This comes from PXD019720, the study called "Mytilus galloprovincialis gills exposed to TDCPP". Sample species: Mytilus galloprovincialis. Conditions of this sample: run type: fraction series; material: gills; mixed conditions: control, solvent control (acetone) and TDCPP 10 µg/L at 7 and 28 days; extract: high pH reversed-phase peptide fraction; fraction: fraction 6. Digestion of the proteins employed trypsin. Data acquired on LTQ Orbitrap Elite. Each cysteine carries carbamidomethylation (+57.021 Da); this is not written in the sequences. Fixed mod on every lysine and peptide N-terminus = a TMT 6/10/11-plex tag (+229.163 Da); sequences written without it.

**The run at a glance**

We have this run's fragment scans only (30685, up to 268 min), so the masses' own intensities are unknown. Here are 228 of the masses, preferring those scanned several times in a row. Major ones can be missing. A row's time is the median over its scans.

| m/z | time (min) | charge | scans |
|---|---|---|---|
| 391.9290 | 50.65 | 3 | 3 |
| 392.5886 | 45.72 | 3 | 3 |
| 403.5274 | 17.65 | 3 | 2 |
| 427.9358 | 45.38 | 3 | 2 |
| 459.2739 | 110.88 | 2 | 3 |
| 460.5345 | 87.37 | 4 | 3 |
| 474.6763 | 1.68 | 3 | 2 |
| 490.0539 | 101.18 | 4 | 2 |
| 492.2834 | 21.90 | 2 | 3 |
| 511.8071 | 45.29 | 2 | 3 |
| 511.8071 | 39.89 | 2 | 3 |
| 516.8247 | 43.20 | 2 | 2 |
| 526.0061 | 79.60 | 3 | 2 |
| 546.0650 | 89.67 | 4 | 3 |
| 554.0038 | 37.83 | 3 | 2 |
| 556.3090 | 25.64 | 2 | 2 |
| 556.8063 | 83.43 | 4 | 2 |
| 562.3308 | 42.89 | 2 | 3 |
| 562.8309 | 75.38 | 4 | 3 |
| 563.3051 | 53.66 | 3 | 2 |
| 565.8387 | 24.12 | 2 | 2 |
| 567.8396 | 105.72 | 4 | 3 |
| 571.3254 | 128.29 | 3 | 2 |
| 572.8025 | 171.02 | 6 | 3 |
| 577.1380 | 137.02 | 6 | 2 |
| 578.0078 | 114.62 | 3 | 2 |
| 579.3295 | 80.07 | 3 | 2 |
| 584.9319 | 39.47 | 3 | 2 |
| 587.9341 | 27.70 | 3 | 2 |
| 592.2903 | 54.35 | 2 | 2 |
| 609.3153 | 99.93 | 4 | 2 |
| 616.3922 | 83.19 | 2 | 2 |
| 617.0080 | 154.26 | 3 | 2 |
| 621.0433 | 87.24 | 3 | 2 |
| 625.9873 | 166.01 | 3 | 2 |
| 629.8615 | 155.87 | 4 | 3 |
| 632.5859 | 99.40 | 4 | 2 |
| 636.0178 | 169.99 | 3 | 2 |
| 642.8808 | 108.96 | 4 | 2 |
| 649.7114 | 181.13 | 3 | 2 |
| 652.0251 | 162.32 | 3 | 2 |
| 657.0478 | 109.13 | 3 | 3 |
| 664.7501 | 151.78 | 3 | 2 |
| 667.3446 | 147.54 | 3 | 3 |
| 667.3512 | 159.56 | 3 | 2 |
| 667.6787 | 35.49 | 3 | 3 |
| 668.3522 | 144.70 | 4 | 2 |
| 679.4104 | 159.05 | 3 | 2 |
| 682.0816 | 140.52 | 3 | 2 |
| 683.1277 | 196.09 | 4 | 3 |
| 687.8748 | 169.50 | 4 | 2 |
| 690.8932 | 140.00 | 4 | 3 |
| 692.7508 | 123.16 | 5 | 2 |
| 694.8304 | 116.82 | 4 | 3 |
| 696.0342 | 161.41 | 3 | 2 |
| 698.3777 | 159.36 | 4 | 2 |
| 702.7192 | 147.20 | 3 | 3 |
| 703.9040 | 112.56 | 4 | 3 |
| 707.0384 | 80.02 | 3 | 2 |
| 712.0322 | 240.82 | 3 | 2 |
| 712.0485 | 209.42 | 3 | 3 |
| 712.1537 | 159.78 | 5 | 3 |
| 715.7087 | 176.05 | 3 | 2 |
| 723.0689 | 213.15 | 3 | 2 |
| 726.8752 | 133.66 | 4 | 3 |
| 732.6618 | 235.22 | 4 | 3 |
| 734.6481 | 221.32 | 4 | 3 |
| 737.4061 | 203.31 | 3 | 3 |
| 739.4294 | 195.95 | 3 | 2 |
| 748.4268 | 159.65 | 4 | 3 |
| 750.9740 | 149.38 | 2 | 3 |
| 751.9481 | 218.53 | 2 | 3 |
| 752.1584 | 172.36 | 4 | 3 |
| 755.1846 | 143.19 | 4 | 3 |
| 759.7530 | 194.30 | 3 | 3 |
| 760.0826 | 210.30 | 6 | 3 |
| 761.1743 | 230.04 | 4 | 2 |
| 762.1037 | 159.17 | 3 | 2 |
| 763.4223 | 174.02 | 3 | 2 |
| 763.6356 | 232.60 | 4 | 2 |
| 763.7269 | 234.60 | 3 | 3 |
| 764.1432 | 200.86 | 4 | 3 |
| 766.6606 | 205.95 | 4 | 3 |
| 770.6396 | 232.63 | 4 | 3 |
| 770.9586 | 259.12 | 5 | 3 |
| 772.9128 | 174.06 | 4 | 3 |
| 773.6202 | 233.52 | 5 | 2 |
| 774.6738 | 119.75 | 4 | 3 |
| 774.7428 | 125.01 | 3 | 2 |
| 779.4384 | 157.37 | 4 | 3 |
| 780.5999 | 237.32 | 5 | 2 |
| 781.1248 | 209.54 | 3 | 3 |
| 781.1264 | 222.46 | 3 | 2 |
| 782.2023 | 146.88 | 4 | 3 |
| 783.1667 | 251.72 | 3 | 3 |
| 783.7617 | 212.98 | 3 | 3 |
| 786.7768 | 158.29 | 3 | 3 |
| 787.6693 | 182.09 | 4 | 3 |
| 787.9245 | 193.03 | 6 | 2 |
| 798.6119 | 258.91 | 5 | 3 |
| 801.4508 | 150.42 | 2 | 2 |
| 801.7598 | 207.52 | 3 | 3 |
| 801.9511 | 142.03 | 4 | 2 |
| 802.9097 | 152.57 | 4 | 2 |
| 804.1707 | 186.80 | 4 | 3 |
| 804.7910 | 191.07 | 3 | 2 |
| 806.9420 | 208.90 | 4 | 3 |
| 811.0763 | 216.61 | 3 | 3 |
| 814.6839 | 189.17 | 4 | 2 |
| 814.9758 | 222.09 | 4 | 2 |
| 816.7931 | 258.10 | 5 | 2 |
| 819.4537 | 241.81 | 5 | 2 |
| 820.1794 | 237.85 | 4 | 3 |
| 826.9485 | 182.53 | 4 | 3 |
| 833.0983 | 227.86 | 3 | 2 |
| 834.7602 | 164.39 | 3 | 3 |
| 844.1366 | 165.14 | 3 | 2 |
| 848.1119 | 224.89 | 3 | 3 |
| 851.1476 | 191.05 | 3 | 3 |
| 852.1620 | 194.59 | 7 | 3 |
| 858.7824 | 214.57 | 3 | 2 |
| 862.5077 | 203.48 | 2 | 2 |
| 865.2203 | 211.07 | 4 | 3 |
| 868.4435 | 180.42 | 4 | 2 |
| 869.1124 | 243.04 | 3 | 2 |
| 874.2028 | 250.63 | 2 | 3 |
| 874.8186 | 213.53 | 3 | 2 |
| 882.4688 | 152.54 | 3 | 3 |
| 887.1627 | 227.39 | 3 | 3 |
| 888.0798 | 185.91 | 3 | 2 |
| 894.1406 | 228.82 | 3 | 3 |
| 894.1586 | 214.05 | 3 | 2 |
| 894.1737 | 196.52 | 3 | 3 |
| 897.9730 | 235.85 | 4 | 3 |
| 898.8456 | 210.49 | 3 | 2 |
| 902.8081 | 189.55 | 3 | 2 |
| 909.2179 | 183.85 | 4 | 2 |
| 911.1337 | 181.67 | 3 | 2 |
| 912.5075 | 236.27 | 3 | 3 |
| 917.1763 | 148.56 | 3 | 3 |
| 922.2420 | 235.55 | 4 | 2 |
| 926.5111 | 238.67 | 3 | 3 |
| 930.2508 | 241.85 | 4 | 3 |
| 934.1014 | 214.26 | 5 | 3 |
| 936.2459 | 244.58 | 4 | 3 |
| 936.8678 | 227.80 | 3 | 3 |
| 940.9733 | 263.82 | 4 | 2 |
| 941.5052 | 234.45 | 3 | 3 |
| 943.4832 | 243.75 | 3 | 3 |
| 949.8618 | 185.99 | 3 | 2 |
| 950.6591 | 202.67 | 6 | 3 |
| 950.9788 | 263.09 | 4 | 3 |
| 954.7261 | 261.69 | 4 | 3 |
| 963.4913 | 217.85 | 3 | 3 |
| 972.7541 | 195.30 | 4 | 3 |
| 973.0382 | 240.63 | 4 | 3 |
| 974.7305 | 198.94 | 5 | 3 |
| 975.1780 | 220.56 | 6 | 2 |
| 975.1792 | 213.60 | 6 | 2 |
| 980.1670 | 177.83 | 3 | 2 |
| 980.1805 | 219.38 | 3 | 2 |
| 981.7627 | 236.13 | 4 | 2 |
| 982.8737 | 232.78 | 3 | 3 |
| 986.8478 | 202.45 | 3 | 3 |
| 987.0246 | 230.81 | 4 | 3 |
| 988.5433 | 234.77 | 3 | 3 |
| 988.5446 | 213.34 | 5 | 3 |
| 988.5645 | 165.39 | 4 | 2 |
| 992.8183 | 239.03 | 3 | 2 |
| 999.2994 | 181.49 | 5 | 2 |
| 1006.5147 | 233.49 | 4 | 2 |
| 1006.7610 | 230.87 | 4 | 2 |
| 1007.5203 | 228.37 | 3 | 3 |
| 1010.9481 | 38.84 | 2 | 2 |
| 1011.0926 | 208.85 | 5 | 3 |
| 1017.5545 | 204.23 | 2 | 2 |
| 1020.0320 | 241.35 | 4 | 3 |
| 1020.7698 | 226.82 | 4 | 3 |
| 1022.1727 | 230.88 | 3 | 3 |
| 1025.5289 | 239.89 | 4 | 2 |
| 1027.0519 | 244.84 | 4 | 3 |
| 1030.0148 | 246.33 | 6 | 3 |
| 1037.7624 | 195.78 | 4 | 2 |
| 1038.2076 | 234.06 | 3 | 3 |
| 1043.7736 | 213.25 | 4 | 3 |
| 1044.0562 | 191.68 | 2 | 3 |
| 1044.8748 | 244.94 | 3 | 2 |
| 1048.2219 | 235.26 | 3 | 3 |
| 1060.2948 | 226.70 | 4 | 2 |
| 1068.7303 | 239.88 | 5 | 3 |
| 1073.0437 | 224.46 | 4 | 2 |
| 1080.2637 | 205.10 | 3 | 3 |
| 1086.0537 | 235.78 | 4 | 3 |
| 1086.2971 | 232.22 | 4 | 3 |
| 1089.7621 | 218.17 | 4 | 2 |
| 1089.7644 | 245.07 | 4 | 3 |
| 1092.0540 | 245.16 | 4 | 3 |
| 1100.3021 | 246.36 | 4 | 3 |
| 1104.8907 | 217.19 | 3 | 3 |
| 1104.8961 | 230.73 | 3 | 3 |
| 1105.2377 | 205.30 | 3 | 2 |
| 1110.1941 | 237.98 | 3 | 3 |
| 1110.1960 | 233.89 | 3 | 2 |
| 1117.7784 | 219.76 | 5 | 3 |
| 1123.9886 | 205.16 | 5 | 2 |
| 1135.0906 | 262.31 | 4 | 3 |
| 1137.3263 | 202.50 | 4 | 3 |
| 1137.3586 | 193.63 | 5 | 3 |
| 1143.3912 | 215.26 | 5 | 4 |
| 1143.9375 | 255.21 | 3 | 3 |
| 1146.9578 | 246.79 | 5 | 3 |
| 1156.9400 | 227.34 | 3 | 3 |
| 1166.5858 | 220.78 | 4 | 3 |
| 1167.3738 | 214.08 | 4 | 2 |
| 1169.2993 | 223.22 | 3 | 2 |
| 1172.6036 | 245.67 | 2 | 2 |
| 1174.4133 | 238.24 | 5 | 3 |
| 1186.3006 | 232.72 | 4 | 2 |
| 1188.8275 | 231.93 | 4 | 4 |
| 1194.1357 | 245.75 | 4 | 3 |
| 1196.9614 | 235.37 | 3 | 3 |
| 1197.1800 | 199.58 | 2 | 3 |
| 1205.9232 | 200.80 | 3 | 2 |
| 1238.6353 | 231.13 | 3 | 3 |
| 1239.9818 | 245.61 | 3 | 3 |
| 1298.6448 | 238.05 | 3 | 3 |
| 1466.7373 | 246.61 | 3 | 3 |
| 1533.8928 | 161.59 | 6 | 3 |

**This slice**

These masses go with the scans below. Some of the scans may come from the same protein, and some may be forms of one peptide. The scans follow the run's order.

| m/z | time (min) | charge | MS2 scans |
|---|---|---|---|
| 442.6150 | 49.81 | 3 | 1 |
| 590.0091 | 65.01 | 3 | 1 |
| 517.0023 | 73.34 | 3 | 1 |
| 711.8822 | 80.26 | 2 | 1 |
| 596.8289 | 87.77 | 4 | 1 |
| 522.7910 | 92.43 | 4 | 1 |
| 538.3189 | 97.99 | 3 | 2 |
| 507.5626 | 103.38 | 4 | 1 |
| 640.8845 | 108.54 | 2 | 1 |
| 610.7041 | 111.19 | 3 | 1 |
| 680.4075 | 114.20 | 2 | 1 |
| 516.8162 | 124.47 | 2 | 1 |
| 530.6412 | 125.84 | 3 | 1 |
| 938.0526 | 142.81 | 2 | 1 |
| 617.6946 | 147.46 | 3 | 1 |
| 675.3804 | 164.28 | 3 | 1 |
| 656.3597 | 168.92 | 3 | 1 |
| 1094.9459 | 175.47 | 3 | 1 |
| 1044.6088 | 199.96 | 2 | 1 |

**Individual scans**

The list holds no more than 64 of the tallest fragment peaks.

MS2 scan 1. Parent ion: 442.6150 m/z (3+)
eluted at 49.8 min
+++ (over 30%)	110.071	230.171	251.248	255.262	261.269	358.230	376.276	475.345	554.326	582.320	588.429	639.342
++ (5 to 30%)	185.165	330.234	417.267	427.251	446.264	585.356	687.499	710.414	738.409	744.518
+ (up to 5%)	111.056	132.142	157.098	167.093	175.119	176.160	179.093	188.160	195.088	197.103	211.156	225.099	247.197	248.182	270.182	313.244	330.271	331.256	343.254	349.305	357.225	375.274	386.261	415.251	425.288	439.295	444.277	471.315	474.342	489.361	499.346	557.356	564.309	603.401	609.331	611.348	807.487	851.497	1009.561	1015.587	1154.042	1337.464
Ranking:
1. NGHTVIVK	tentative
Source protein: Novel STAND NTPase 3 domain-containing protein (MGAL_10B016898, A0A8B6DJ80), if the peptide is right
Assignments: 110.071 is immonium H; 167.093 is int GH-CO; 195.088 is int GH; 230.171 is cleaved tag; 376.276 is y1; 386.261 is y5-NH3^2; 475.345 is y2; 588.429 is y3; 611.348 is a4; 639.342 is b4; 687.499 is y4; 710.414 is a5; 738.409 is b5; 851.497 is b6

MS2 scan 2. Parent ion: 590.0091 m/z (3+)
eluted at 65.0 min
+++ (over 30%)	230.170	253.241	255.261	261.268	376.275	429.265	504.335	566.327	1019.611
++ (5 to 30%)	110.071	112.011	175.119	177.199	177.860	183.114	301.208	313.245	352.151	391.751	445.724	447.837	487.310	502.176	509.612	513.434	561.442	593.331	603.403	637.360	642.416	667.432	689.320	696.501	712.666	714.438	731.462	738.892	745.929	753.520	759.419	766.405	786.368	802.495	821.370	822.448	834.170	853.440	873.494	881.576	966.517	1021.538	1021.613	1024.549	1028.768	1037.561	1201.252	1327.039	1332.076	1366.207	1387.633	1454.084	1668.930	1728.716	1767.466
Ranking:
1. AQHAESLAQVQK	confident
Source protein: Golgin subfamily B member 1 (MGAL_10B045670, A0A8B6HSS0)
Assignments: 110.071 is immonium H; 230.170 is cleaved tag; 301.208 is b1; 376.275 is y1; 429.265 is b2; 487.310 is y2-NH3; 504.335 is y2; 566.327 is b3; 593.331 is y9-NH3^2; 603.403 is y3; 637.360 is b4; 714.438 is y4-NH3; 731.462 is y4; 766.405 is b5; 802.495 is y5; 853.440 is b6; 966.517 is b7; 1037.561 is b8

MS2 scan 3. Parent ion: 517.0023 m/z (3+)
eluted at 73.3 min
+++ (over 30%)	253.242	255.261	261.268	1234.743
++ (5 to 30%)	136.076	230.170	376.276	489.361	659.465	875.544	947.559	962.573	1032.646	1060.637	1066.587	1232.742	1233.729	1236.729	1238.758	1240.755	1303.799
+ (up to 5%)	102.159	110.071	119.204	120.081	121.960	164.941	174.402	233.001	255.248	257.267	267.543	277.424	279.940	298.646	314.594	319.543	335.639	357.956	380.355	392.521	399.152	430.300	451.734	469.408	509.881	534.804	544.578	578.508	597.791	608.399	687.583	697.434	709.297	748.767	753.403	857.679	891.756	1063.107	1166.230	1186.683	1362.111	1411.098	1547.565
Ranking:
1. KSSEGILK	fairly confident
Source protein: non-specific serine/threonine protein kinase (MGAL_10B001081, A0A8B6HD03)
Assignments: 230.170 is cleaved tag; 376.276 is y1; 489.361 is y2; 659.465 is y4; 875.544 is y6; 947.559 is b5; 962.573 is y7; 1032.646 is a6; 1060.637 is b6

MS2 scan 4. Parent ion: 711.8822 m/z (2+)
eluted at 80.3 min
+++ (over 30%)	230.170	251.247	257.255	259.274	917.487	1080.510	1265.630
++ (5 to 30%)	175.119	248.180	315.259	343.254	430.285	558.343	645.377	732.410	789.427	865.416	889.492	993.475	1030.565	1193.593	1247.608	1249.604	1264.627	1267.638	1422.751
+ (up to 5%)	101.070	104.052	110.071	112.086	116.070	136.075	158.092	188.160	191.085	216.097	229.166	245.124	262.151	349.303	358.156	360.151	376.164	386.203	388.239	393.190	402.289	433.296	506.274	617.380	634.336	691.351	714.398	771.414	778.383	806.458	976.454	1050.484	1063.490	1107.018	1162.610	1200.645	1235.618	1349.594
Ranking:
1. LSQSSGQLMSR	confident
Source protein: Golgin subfamily B member 1 (MGAL_10B045670, A0A8B6HSS0)
Assignments: 101.070 is immonium Q; 104.052 is immonium M; 112.086 is immonium R-NH3; 158.092 is y1-NH3; 175.119 is y1; 230.170 is cleaved tag; 245.124 is y2-NH3; 262.151 is y2; 315.259 is a1; 343.254 is b1; 360.151 is int QSSG; 376.164 is y3-NH3; 386.203 is int SGQL; 393.190 is y3; 402.289 is a2; 430.285 is b2; 506.274 is y4; 558.343 is b3; 617.380 is a4; 634.336 is y5; 645.377 is b4; 691.351 is y6; 714.398 is b5-H2O; 732.410 is b5; 771.414 is b6-H2O; 778.383 is y7; 789.427 is b6; 865.416 is y8; 889.492 is a7; 917.487 is b7; 976.454 is y9-NH3; 993.475 is y9; 1030.565 is b8; 1063.490 is y10-NH3; 1080.510 is y10; 1422.751 is precursor

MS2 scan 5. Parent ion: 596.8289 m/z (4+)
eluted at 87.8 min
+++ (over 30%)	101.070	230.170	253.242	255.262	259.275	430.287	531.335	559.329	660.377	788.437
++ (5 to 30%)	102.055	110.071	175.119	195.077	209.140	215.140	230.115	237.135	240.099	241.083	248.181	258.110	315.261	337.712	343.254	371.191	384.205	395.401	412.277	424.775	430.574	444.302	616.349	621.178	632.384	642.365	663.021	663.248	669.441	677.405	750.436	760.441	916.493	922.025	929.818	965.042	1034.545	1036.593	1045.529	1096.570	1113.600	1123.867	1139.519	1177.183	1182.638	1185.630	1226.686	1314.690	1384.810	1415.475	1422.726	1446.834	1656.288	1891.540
Ranking:
1. LSETQQELLNSQDKHR	confident
Source protein: Golgin subfamily B member 1 (MGAL_10B045670, A0A8B6HSS0)
Assignments: 101.070 is immonium Q; 102.055 is immonium E; 110.071 is immonium H; 175.119 is y1; 230.115 is int TQ; 230.170 is cleaved tag; 240.099 is int QE-H2O; 258.110 is int QE; 315.261 is a1; 343.254 is b1; 371.191 is int QEL; 412.277 is b2-H2O; 430.287 is b2; 531.335 is a3; 559.329 is b3; 632.384 is a4; 642.365 is b4-H2O; 660.377 is b4; 669.441 is y3; 760.441 is a5; 788.437 is b5; 916.493 is b6; 1045.529 is b7; 1096.570 is y7-NH3; 1113.600 is y7; 1226.686 is y8

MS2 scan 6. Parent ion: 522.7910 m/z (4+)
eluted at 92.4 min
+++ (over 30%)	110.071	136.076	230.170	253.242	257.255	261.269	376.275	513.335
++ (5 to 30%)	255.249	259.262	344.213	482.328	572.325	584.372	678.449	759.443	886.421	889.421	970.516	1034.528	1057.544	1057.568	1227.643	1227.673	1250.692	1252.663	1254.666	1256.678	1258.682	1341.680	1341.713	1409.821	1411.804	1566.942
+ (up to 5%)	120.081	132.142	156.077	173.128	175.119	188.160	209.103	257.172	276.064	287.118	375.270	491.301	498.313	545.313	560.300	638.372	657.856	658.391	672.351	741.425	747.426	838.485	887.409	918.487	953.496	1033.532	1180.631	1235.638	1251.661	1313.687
Ranking:
1. RIPVCDSIGNYAHK	confident
Source protein: Thyroglobulin type-1 domain-containing protein (MGAL_10B089008, A0A8B6C4T2)
Assignments: 110.071 is immonium H; 136.076 is immonium Y; 230.170 is cleaved tag; 257.172 is y2^2; 376.275 is y1; 482.328 is b2-NH3; 513.335 is y2; 584.372 is y3; 678.449 is b4-NH3; 747.426 is y4; 838.485 is b5-NH3; 953.496 is b6-NH3; 1057.568 is b7; 1227.673 is b9; 1341.713 is b10

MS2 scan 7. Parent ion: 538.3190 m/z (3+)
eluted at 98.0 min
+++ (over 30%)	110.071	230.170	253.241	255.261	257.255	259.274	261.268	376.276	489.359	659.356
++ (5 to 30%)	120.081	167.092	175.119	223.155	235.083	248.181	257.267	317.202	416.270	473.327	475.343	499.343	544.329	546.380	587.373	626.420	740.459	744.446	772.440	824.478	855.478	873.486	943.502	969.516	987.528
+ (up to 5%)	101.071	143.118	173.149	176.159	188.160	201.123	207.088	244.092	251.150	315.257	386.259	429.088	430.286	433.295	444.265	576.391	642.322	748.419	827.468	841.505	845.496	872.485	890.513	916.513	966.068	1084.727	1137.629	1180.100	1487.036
Ranking:
1. SVQDLTNHIK	confident
Source protein: Golgin subfamily B member 1 (MGAL_10B045670, A0A8B6HSS0)
Assignments: 101.071 is immonium Q; 110.071 is immonium H; 223.155 is int HI-CO; 230.170 is cleaved tag; 244.092 is int QD; 251.150 is int HI; 317.202 is b1; 376.276 is y1; 416.270 is b2; 489.359 is y2; 544.329 is b3; 626.420 is y3; 659.356 is b4; 740.459 is y4; 744.446 is a5; 772.440 is b5; 824.478 is y5-NH3; 841.505 is y5; 845.496 is a6; 855.478 is b6-H2O; 873.486 is b6; 969.516 is b7-H2O; 987.528 is b7

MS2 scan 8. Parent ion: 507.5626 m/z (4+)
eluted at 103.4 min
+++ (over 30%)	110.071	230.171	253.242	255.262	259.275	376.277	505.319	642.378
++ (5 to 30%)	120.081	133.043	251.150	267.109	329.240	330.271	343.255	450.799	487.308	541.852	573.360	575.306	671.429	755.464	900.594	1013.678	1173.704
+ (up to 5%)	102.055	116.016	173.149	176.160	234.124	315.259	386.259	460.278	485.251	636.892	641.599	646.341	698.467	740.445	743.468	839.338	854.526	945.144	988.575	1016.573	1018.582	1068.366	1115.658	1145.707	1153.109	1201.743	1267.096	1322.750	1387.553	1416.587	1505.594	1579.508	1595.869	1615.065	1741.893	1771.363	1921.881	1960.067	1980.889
Ranking:
1. LKAEICVLHEK	confident
Source protein: Golgin subfamily B member 1 (MGAL_10B045670, A0A8B6HSS0)
Assignments: 102.055 is immonium E; 110.071 is immonium H; 133.043 is immonium C(cam); 230.171 is cleaved tag; 251.150 is int LH; 267.109 is int HE; 315.259 is a1; 343.255 is b1; 376.277 is y1; 450.799 is b4^2; 487.308 is y2-H2O; 505.319 is y2; 636.892 is b7^2; 642.378 is y3; 671.429 is int KAEI; 755.464 is y4; 854.526 is y5; 900.594 is b4; 1013.678 is b5; 1145.707 is a6; 1173.704 is b6

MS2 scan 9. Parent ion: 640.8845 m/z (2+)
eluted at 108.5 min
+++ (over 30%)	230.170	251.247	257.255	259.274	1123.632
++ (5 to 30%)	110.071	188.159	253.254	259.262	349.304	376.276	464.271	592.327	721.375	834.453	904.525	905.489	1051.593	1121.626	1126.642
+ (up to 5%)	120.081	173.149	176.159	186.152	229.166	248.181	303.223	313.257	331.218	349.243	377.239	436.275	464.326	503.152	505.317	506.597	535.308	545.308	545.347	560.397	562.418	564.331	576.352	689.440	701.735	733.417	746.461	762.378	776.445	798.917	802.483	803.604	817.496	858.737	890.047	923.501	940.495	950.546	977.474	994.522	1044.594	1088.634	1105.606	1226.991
Ranking:
1. FSAGELAK	confident
Source protein: Golgin subfamily B member 1 (MGAL_10B045670, A0A8B6HSS0)
Assignments: 120.081 is immonium F; 230.170 is cleaved tag; 349.243 is a1; 376.276 is y1; 377.239 is b1; 436.275 is a2; 464.271 is b2; 535.308 is b3; 560.397 is y3; 564.331 is a4; 592.327 is b4; 689.440 is y4; 721.375 is b5; 746.461 is y5; 817.496 is y6; 834.453 is b6; 904.525 is y7; 905.489 is b7

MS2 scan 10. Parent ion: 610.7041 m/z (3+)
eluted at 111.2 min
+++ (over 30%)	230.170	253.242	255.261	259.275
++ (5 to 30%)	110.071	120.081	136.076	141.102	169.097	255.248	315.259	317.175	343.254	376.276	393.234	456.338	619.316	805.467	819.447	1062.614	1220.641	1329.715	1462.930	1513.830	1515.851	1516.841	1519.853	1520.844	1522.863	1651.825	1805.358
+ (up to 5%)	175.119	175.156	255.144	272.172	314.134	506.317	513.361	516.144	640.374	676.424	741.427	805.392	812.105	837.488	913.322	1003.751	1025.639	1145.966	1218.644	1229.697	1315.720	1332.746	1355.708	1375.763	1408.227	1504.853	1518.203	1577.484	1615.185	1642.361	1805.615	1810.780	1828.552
Ranking:
1. ILGYEYEKK	fairly confident
Source protein: Uncharacterized protein (MGAL_10B038137, A0A8B6EX58)
Assignments: 136.076 is immonium Y; 230.170 is cleaved tag; 315.259 is a1; 343.254 is b1; 376.276 is y1; 456.338 is b2; 513.361 is b3; 676.424 is b4; 805.467 is b5; 1025.639 is y4

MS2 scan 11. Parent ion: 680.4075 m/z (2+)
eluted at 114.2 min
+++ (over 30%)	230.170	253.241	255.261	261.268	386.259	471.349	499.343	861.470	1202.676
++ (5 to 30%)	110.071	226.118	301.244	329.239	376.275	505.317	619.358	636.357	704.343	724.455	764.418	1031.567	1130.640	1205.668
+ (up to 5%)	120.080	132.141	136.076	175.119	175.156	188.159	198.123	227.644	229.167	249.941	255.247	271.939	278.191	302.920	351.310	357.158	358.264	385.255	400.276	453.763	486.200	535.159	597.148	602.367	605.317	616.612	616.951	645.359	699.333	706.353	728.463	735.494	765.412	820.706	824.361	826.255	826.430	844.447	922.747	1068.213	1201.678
Ranking:
1. VGIPQMEK	confident
Source protein: acetyl-CoA C-acyltransferase (MGAL_10B049419, A0A8B6C1E9)
Assignments: 230.170 is cleaved tag; 301.244 is a1; 329.239 is b1; 357.158 is int PQM; 358.264 is a2; 376.275 is y1; 386.259 is b2; 471.349 is a3; 486.200 is int PQME; 499.343 is b3; 505.317 is y2; 636.357 is y3; 724.455 is b5; 764.418 is y4; 844.447 is y5-NH3; 861.470 is y5; 1031.567 is y7

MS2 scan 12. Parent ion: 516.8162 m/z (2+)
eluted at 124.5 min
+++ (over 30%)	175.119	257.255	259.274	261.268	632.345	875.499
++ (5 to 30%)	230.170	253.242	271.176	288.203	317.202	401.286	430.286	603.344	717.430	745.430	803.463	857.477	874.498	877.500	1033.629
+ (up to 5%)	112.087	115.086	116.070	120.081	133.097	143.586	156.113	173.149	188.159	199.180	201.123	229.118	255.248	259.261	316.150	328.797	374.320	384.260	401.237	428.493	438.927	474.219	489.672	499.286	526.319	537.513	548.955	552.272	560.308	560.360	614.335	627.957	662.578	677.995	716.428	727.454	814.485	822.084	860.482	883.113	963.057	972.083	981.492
Ranking:
1. SLSDILR	fairly confident
Source protein: Importin N-terminal domain-containing protein (MGAL_10B008018, A0A8B6EVV6)
Assignments: 112.087 is immonium R-NH3; 175.119 is y1; 230.170 is cleaved tag; 271.176 is y2-NH3; 288.203 is y2; 316.150 is int LSD; 317.202 is b1; 384.260 is y3-NH3; 401.286 is y3; 430.286 is b2; 499.286 is y4-NH3; 603.344 is y5; 614.335 is b4-H2O; 632.345 is b4; 716.428 is y6; 717.430 is a5; 745.430 is b5

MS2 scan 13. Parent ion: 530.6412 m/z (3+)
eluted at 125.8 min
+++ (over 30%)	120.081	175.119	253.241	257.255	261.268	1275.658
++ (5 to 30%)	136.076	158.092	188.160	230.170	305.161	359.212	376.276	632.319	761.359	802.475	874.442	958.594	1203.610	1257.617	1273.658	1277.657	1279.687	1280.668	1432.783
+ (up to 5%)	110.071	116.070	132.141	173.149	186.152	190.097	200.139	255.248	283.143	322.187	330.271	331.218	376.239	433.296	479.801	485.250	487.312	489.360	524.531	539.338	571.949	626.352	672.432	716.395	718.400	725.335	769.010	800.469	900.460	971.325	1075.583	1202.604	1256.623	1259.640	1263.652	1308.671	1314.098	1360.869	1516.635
Ranking:
1. EKLEFYFR	confident
Source protein: EF-hand domain-containing protein (MGAL_10B025752, A0A8B6DQY3)
Assignments: 120.081 is immonium F; 136.076 is immonium Y; 158.092 is y1-NH3; 175.119 is y1; 230.170 is cleaved tag; 305.161 is y2-NH3; 322.187 is y2; 331.218 is a1; 359.212 is b1; 479.801 is b4^2; 485.250 is y3; 626.352 is b6-NH3^2; 632.319 is y4; 761.359 is y5; 874.442 is y6; 958.594 is b4

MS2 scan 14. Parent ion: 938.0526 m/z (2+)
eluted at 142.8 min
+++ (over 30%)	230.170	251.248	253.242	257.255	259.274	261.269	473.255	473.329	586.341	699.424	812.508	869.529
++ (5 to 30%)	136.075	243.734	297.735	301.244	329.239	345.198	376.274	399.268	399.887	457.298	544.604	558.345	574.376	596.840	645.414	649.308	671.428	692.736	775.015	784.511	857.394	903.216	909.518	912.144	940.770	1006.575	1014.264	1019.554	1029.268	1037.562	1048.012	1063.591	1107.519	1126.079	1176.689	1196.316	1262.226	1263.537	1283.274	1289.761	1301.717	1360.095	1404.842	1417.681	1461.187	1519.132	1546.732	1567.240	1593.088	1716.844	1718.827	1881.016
Ranking:
1. DQLLLGPTYATPK	confident
Source protein: acetyl-CoA C-acyltransferase (MGAL_10B049419, A0A8B6C1E9)
Assignments: 136.075 is immonium Y; 230.170 is cleaved tag; 345.198 is b1; 376.274 is y1; 473.255 is b2; 473.329 is y2; 558.345 is a3; 574.376 is y3; 586.341 is b3; 645.414 is y4; 671.428 is a4; 699.424 is b4; 784.511 is a5; 812.508 is b5; 869.529 is b6; 909.518 is y6; 1006.575 is y7; 1063.591 is y8; 1176.689 is y9; 1289.761 is y10; 1301.717 is b10

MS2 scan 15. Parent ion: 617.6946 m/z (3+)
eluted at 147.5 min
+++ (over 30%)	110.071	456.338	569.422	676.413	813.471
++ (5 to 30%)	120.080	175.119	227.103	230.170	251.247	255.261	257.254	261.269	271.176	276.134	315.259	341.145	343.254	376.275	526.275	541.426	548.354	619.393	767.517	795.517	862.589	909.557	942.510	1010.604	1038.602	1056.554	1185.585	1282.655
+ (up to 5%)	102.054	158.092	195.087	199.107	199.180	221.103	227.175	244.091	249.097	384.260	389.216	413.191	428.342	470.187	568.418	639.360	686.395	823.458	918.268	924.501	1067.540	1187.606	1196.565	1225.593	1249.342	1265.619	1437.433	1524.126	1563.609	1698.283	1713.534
Ranking:
1. LLLPENEHGAFLIR	confident
Source protein: Tyrosine-protein kinase (MGAL_10B092248B, A0A8B6FAT2)
Assignments: 102.054 is immonium E; 110.071 is immonium H; 120.080 is immonium F; 158.092 is y1-NH3; 175.119 is y1; 195.087 is int HG; 199.107 is int PE-CO; 199.180 is int LL-CO; 227.103 is int PE; 227.175 is int LL; 230.170 is cleaved tag; 244.091 is int EN; 271.176 is y2-NH3; 276.134 is int GAF; 315.259 is a1; 341.145 is int PEN; 343.254 is b1; 384.260 is y3-NH3; 389.216 is int GAFL; 413.191 is int HGAF; 428.342 is a2; 456.338 is b2; 470.187 is int PENE; 541.426 is a3; 548.354 is y4; 569.422 is b3; 619.393 is y5; 676.413 is y6; 767.517 is a5; 795.517 is b5; 813.471 is y7; 909.557 is b6; 924.501 is y8-H2O; 942.510 is y8; 1010.604 is a7; 1038.602 is b7; 1056.554 is y9; 1265.619 is y11-NH3; 1282.655 is y11

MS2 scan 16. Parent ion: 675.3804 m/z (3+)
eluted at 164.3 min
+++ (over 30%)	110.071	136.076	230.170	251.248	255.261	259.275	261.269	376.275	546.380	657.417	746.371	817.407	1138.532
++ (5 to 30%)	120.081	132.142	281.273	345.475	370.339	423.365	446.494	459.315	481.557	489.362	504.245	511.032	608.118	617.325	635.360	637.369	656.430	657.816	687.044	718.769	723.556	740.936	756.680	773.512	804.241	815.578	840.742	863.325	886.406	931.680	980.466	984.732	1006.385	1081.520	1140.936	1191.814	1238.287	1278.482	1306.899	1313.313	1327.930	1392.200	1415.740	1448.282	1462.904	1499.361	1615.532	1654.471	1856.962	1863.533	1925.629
Ranking:
1. GGCLEAYTGIVQGLK	confident
Source protein: Importin N-terminal domain-containing protein (MGAL_10B008018, A0A8B6EVV6)
Assignments: 136.076 is immonium Y; 230.170 is cleaved tag; 376.275 is y1; 489.362 is y2; 504.245 is b3; 546.380 is y3; 617.325 is b4; 656.430 is y4-H2O; 657.417 is y4-NH3; 746.371 is b5; 773.512 is y5; 817.407 is b6; 980.466 is b7; 1081.520 is b8; 1138.532 is b9

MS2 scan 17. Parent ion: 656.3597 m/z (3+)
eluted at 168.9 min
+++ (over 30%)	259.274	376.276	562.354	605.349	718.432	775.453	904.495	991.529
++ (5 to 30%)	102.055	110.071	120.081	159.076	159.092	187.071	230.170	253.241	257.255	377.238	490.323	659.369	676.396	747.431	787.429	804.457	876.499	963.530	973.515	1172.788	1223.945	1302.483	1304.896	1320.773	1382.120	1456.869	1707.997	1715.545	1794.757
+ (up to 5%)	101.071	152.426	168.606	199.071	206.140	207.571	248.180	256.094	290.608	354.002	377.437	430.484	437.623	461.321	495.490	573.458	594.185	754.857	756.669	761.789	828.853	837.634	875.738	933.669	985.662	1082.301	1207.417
Ranking:
1. FIDLGESATGANWK	confident
Source protein: Neurexin (MGAL_10B038868, A0A8B6DK71)
Assignments: 102.055 is immonium E; 120.081 is immonium F; 159.076 is int SA; 159.092 is immonium W; 187.071 is int GE; 230.170 is cleaved tag; 376.276 is y1; 377.238 is b1; 490.323 is b2; 562.354 is y2; 605.349 is b3; 659.369 is y3-NH3; 676.396 is y3; 718.432 is b4; 747.431 is y4; 775.453 is b5; 787.429 is y5-NH3; 804.457 is y5; 876.499 is a6; 904.495 is b6; 963.530 is a7; 973.515 is b7-H2O; 991.529 is b7

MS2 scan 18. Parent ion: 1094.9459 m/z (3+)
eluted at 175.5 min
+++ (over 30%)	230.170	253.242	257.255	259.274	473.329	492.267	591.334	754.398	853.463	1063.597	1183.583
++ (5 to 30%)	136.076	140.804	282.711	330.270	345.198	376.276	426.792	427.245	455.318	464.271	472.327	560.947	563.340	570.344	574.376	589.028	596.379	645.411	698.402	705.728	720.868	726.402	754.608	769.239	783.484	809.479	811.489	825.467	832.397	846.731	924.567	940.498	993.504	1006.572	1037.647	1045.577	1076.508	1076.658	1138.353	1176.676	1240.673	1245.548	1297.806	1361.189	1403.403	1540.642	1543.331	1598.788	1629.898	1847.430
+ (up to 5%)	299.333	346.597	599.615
Relative to scan 14, this peptide measures about 1407.73 Da heavier. The peaks in common include scan 14's b1, y1, y2, y3, y4, y7, y8 and y9.
Ranking:
1. DFVYVSQDPKDQLLLGPTYATPK	confident
Source protein: acetyl-CoA C-acyltransferase (MGAL_10B049419, A0A8B6C1E9)
Assignments: 136.076 is immonium Y; 230.170 is cleaved tag; 345.198 is b1; 376.276 is y1; 455.318 is y2-H2O; 464.271 is a2; 473.329 is y2; 492.267 is b2; 563.340 is a3; 570.344 is int DPK; 574.376 is y3; 591.334 is b3; 645.411 is y4; 698.402 is int QDPK; 726.402 is a4; 754.398 is b4; 811.489 is int PKDQL; 825.467 is a5; 853.463 is b5; 924.567 is int PKDQLL; 940.498 is b6; 1006.572 is y7; 1045.577 is y8-H2O; 1063.597 is y8; 1176.676 is y9; 1183.583 is b8

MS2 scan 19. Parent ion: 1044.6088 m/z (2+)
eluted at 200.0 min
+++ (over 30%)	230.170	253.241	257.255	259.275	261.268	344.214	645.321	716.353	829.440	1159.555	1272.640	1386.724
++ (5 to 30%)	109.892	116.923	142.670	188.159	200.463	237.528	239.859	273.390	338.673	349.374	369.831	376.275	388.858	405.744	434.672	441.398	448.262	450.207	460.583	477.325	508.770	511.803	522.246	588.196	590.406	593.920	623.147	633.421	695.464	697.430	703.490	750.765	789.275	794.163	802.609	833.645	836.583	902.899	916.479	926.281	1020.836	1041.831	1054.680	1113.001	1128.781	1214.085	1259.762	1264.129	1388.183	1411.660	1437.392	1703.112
Ranking:
1. NWDALSENIIIITK	confident
Source protein: 26S proteasome regulatory subunit N5 (MGAL_10B078090, A0A8B6BGE7)
Assignments: 230.170 is cleaved tag; 344.214 is b1; 376.275 is y1; 477.325 is y2; 590.406 is y3; 645.321 is b3; 703.490 is y4; 716.353 is b4; 829.440 is b5; 916.479 is b6; 1159.555 is b8; 1259.762 is y9; 1272.640 is b9

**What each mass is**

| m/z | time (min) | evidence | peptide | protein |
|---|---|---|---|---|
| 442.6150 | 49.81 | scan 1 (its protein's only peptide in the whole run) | NGHTVIVK (only a guess) | Novel STAND NTPase 3 domain-containing protein (A0A8B6DJ80), if the peptide is right (rests on one peptide) |
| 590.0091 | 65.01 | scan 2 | AQHAESLAQVQK | Golgin subfamily B member 1 (A0A8B6HSS0) |
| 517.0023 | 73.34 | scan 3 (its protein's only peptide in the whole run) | KSSEGILK | non-specific serine/threonine protein kinase (A0A8B6HD03) (rests on one peptide) |
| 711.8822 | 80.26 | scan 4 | LSQSSGQLMSR | Golgin subfamily B member 1 (A0A8B6HSS0) |
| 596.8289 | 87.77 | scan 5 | LSETQQELLNSQDKHR | Golgin subfamily B member 1 (A0A8B6HSS0) |
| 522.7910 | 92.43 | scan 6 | RIPVCDSIGNYAHK | Thyroglobulin type-1 domain-containing protein (A0A8B6C4T2) |
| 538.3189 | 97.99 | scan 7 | SVQDLTNHIK | Golgin subfamily B member 1 (A0A8B6HSS0) |
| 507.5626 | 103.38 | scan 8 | LKAEICVLHEK | Golgin subfamily B member 1 (A0A8B6HSS0) |
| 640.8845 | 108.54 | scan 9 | FSAGELAK | Golgin subfamily B member 1 (A0A8B6HSS0) |
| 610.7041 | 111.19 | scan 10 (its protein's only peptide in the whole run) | ILGYEYEKK | Uncharacterized protein (A0A8B6EX58) (rests on one peptide) |
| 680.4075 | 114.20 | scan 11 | VGIPQMEK | acetyl-CoA C-acyltransferase (A0A8B6C1E9) |
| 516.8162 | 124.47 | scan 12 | SLSDILR | Importin N-terminal domain-containing protein (A0A8B6EVV6) |
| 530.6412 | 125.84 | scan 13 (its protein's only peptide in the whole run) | EKLEFYFR | EF-hand domain-containing protein (A0A8B6DQY3) (rests on one peptide) |
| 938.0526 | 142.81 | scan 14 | DQLLLGPTYATPK | acetyl-CoA C-acyltransferase (A0A8B6C1E9) |
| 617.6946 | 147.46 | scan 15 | LLLPENEHGAFLIR | Tyrosine-protein kinase (A0A8B6FAT2) |
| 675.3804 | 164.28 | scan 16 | GGCLEAYTGIVQGLK | Importin N-terminal domain-containing protein (A0A8B6EVV6) |
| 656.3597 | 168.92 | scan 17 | FIDLGESATGANWK | Neurexin (A0A8B6DK71) |
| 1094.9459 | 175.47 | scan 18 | DFVYVSQDPKDQLLLGPTYATPK | acetyl-CoA C-acyltransferase (A0A8B6C1E9) |
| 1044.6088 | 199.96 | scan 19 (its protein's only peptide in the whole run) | NWDALSENIIIITK | 26S proteasome regulatory subunit N5 (A0A8B6BGE7) (rests on one peptide) |

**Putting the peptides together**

- Scans 2, 4, 5, 7, 8 and 9: 6 peptides of Golgin subfamily B member 1 (MGAL_10B045670, A0A8B6HSS0). These scans cover residues 318-325, 500-511, 653-674, 1750-1759 and 1933-1948 of its 2281 residues.
- Scans 11, 14 and 18: 3 peptides of acetyl-CoA C-acyltransferase (MGAL_10B049419, A0A8B6C1E9). These scans cover residues 95-117 and 165-172 of its 230 residues.
- Scans 12 and 16: 2 peptides of Importin N-terminal domain-containing protein (MGAL_10B008018, A0A8B6EVV6). These scans cover residues 39-45 and 880-894 of its 993 residues.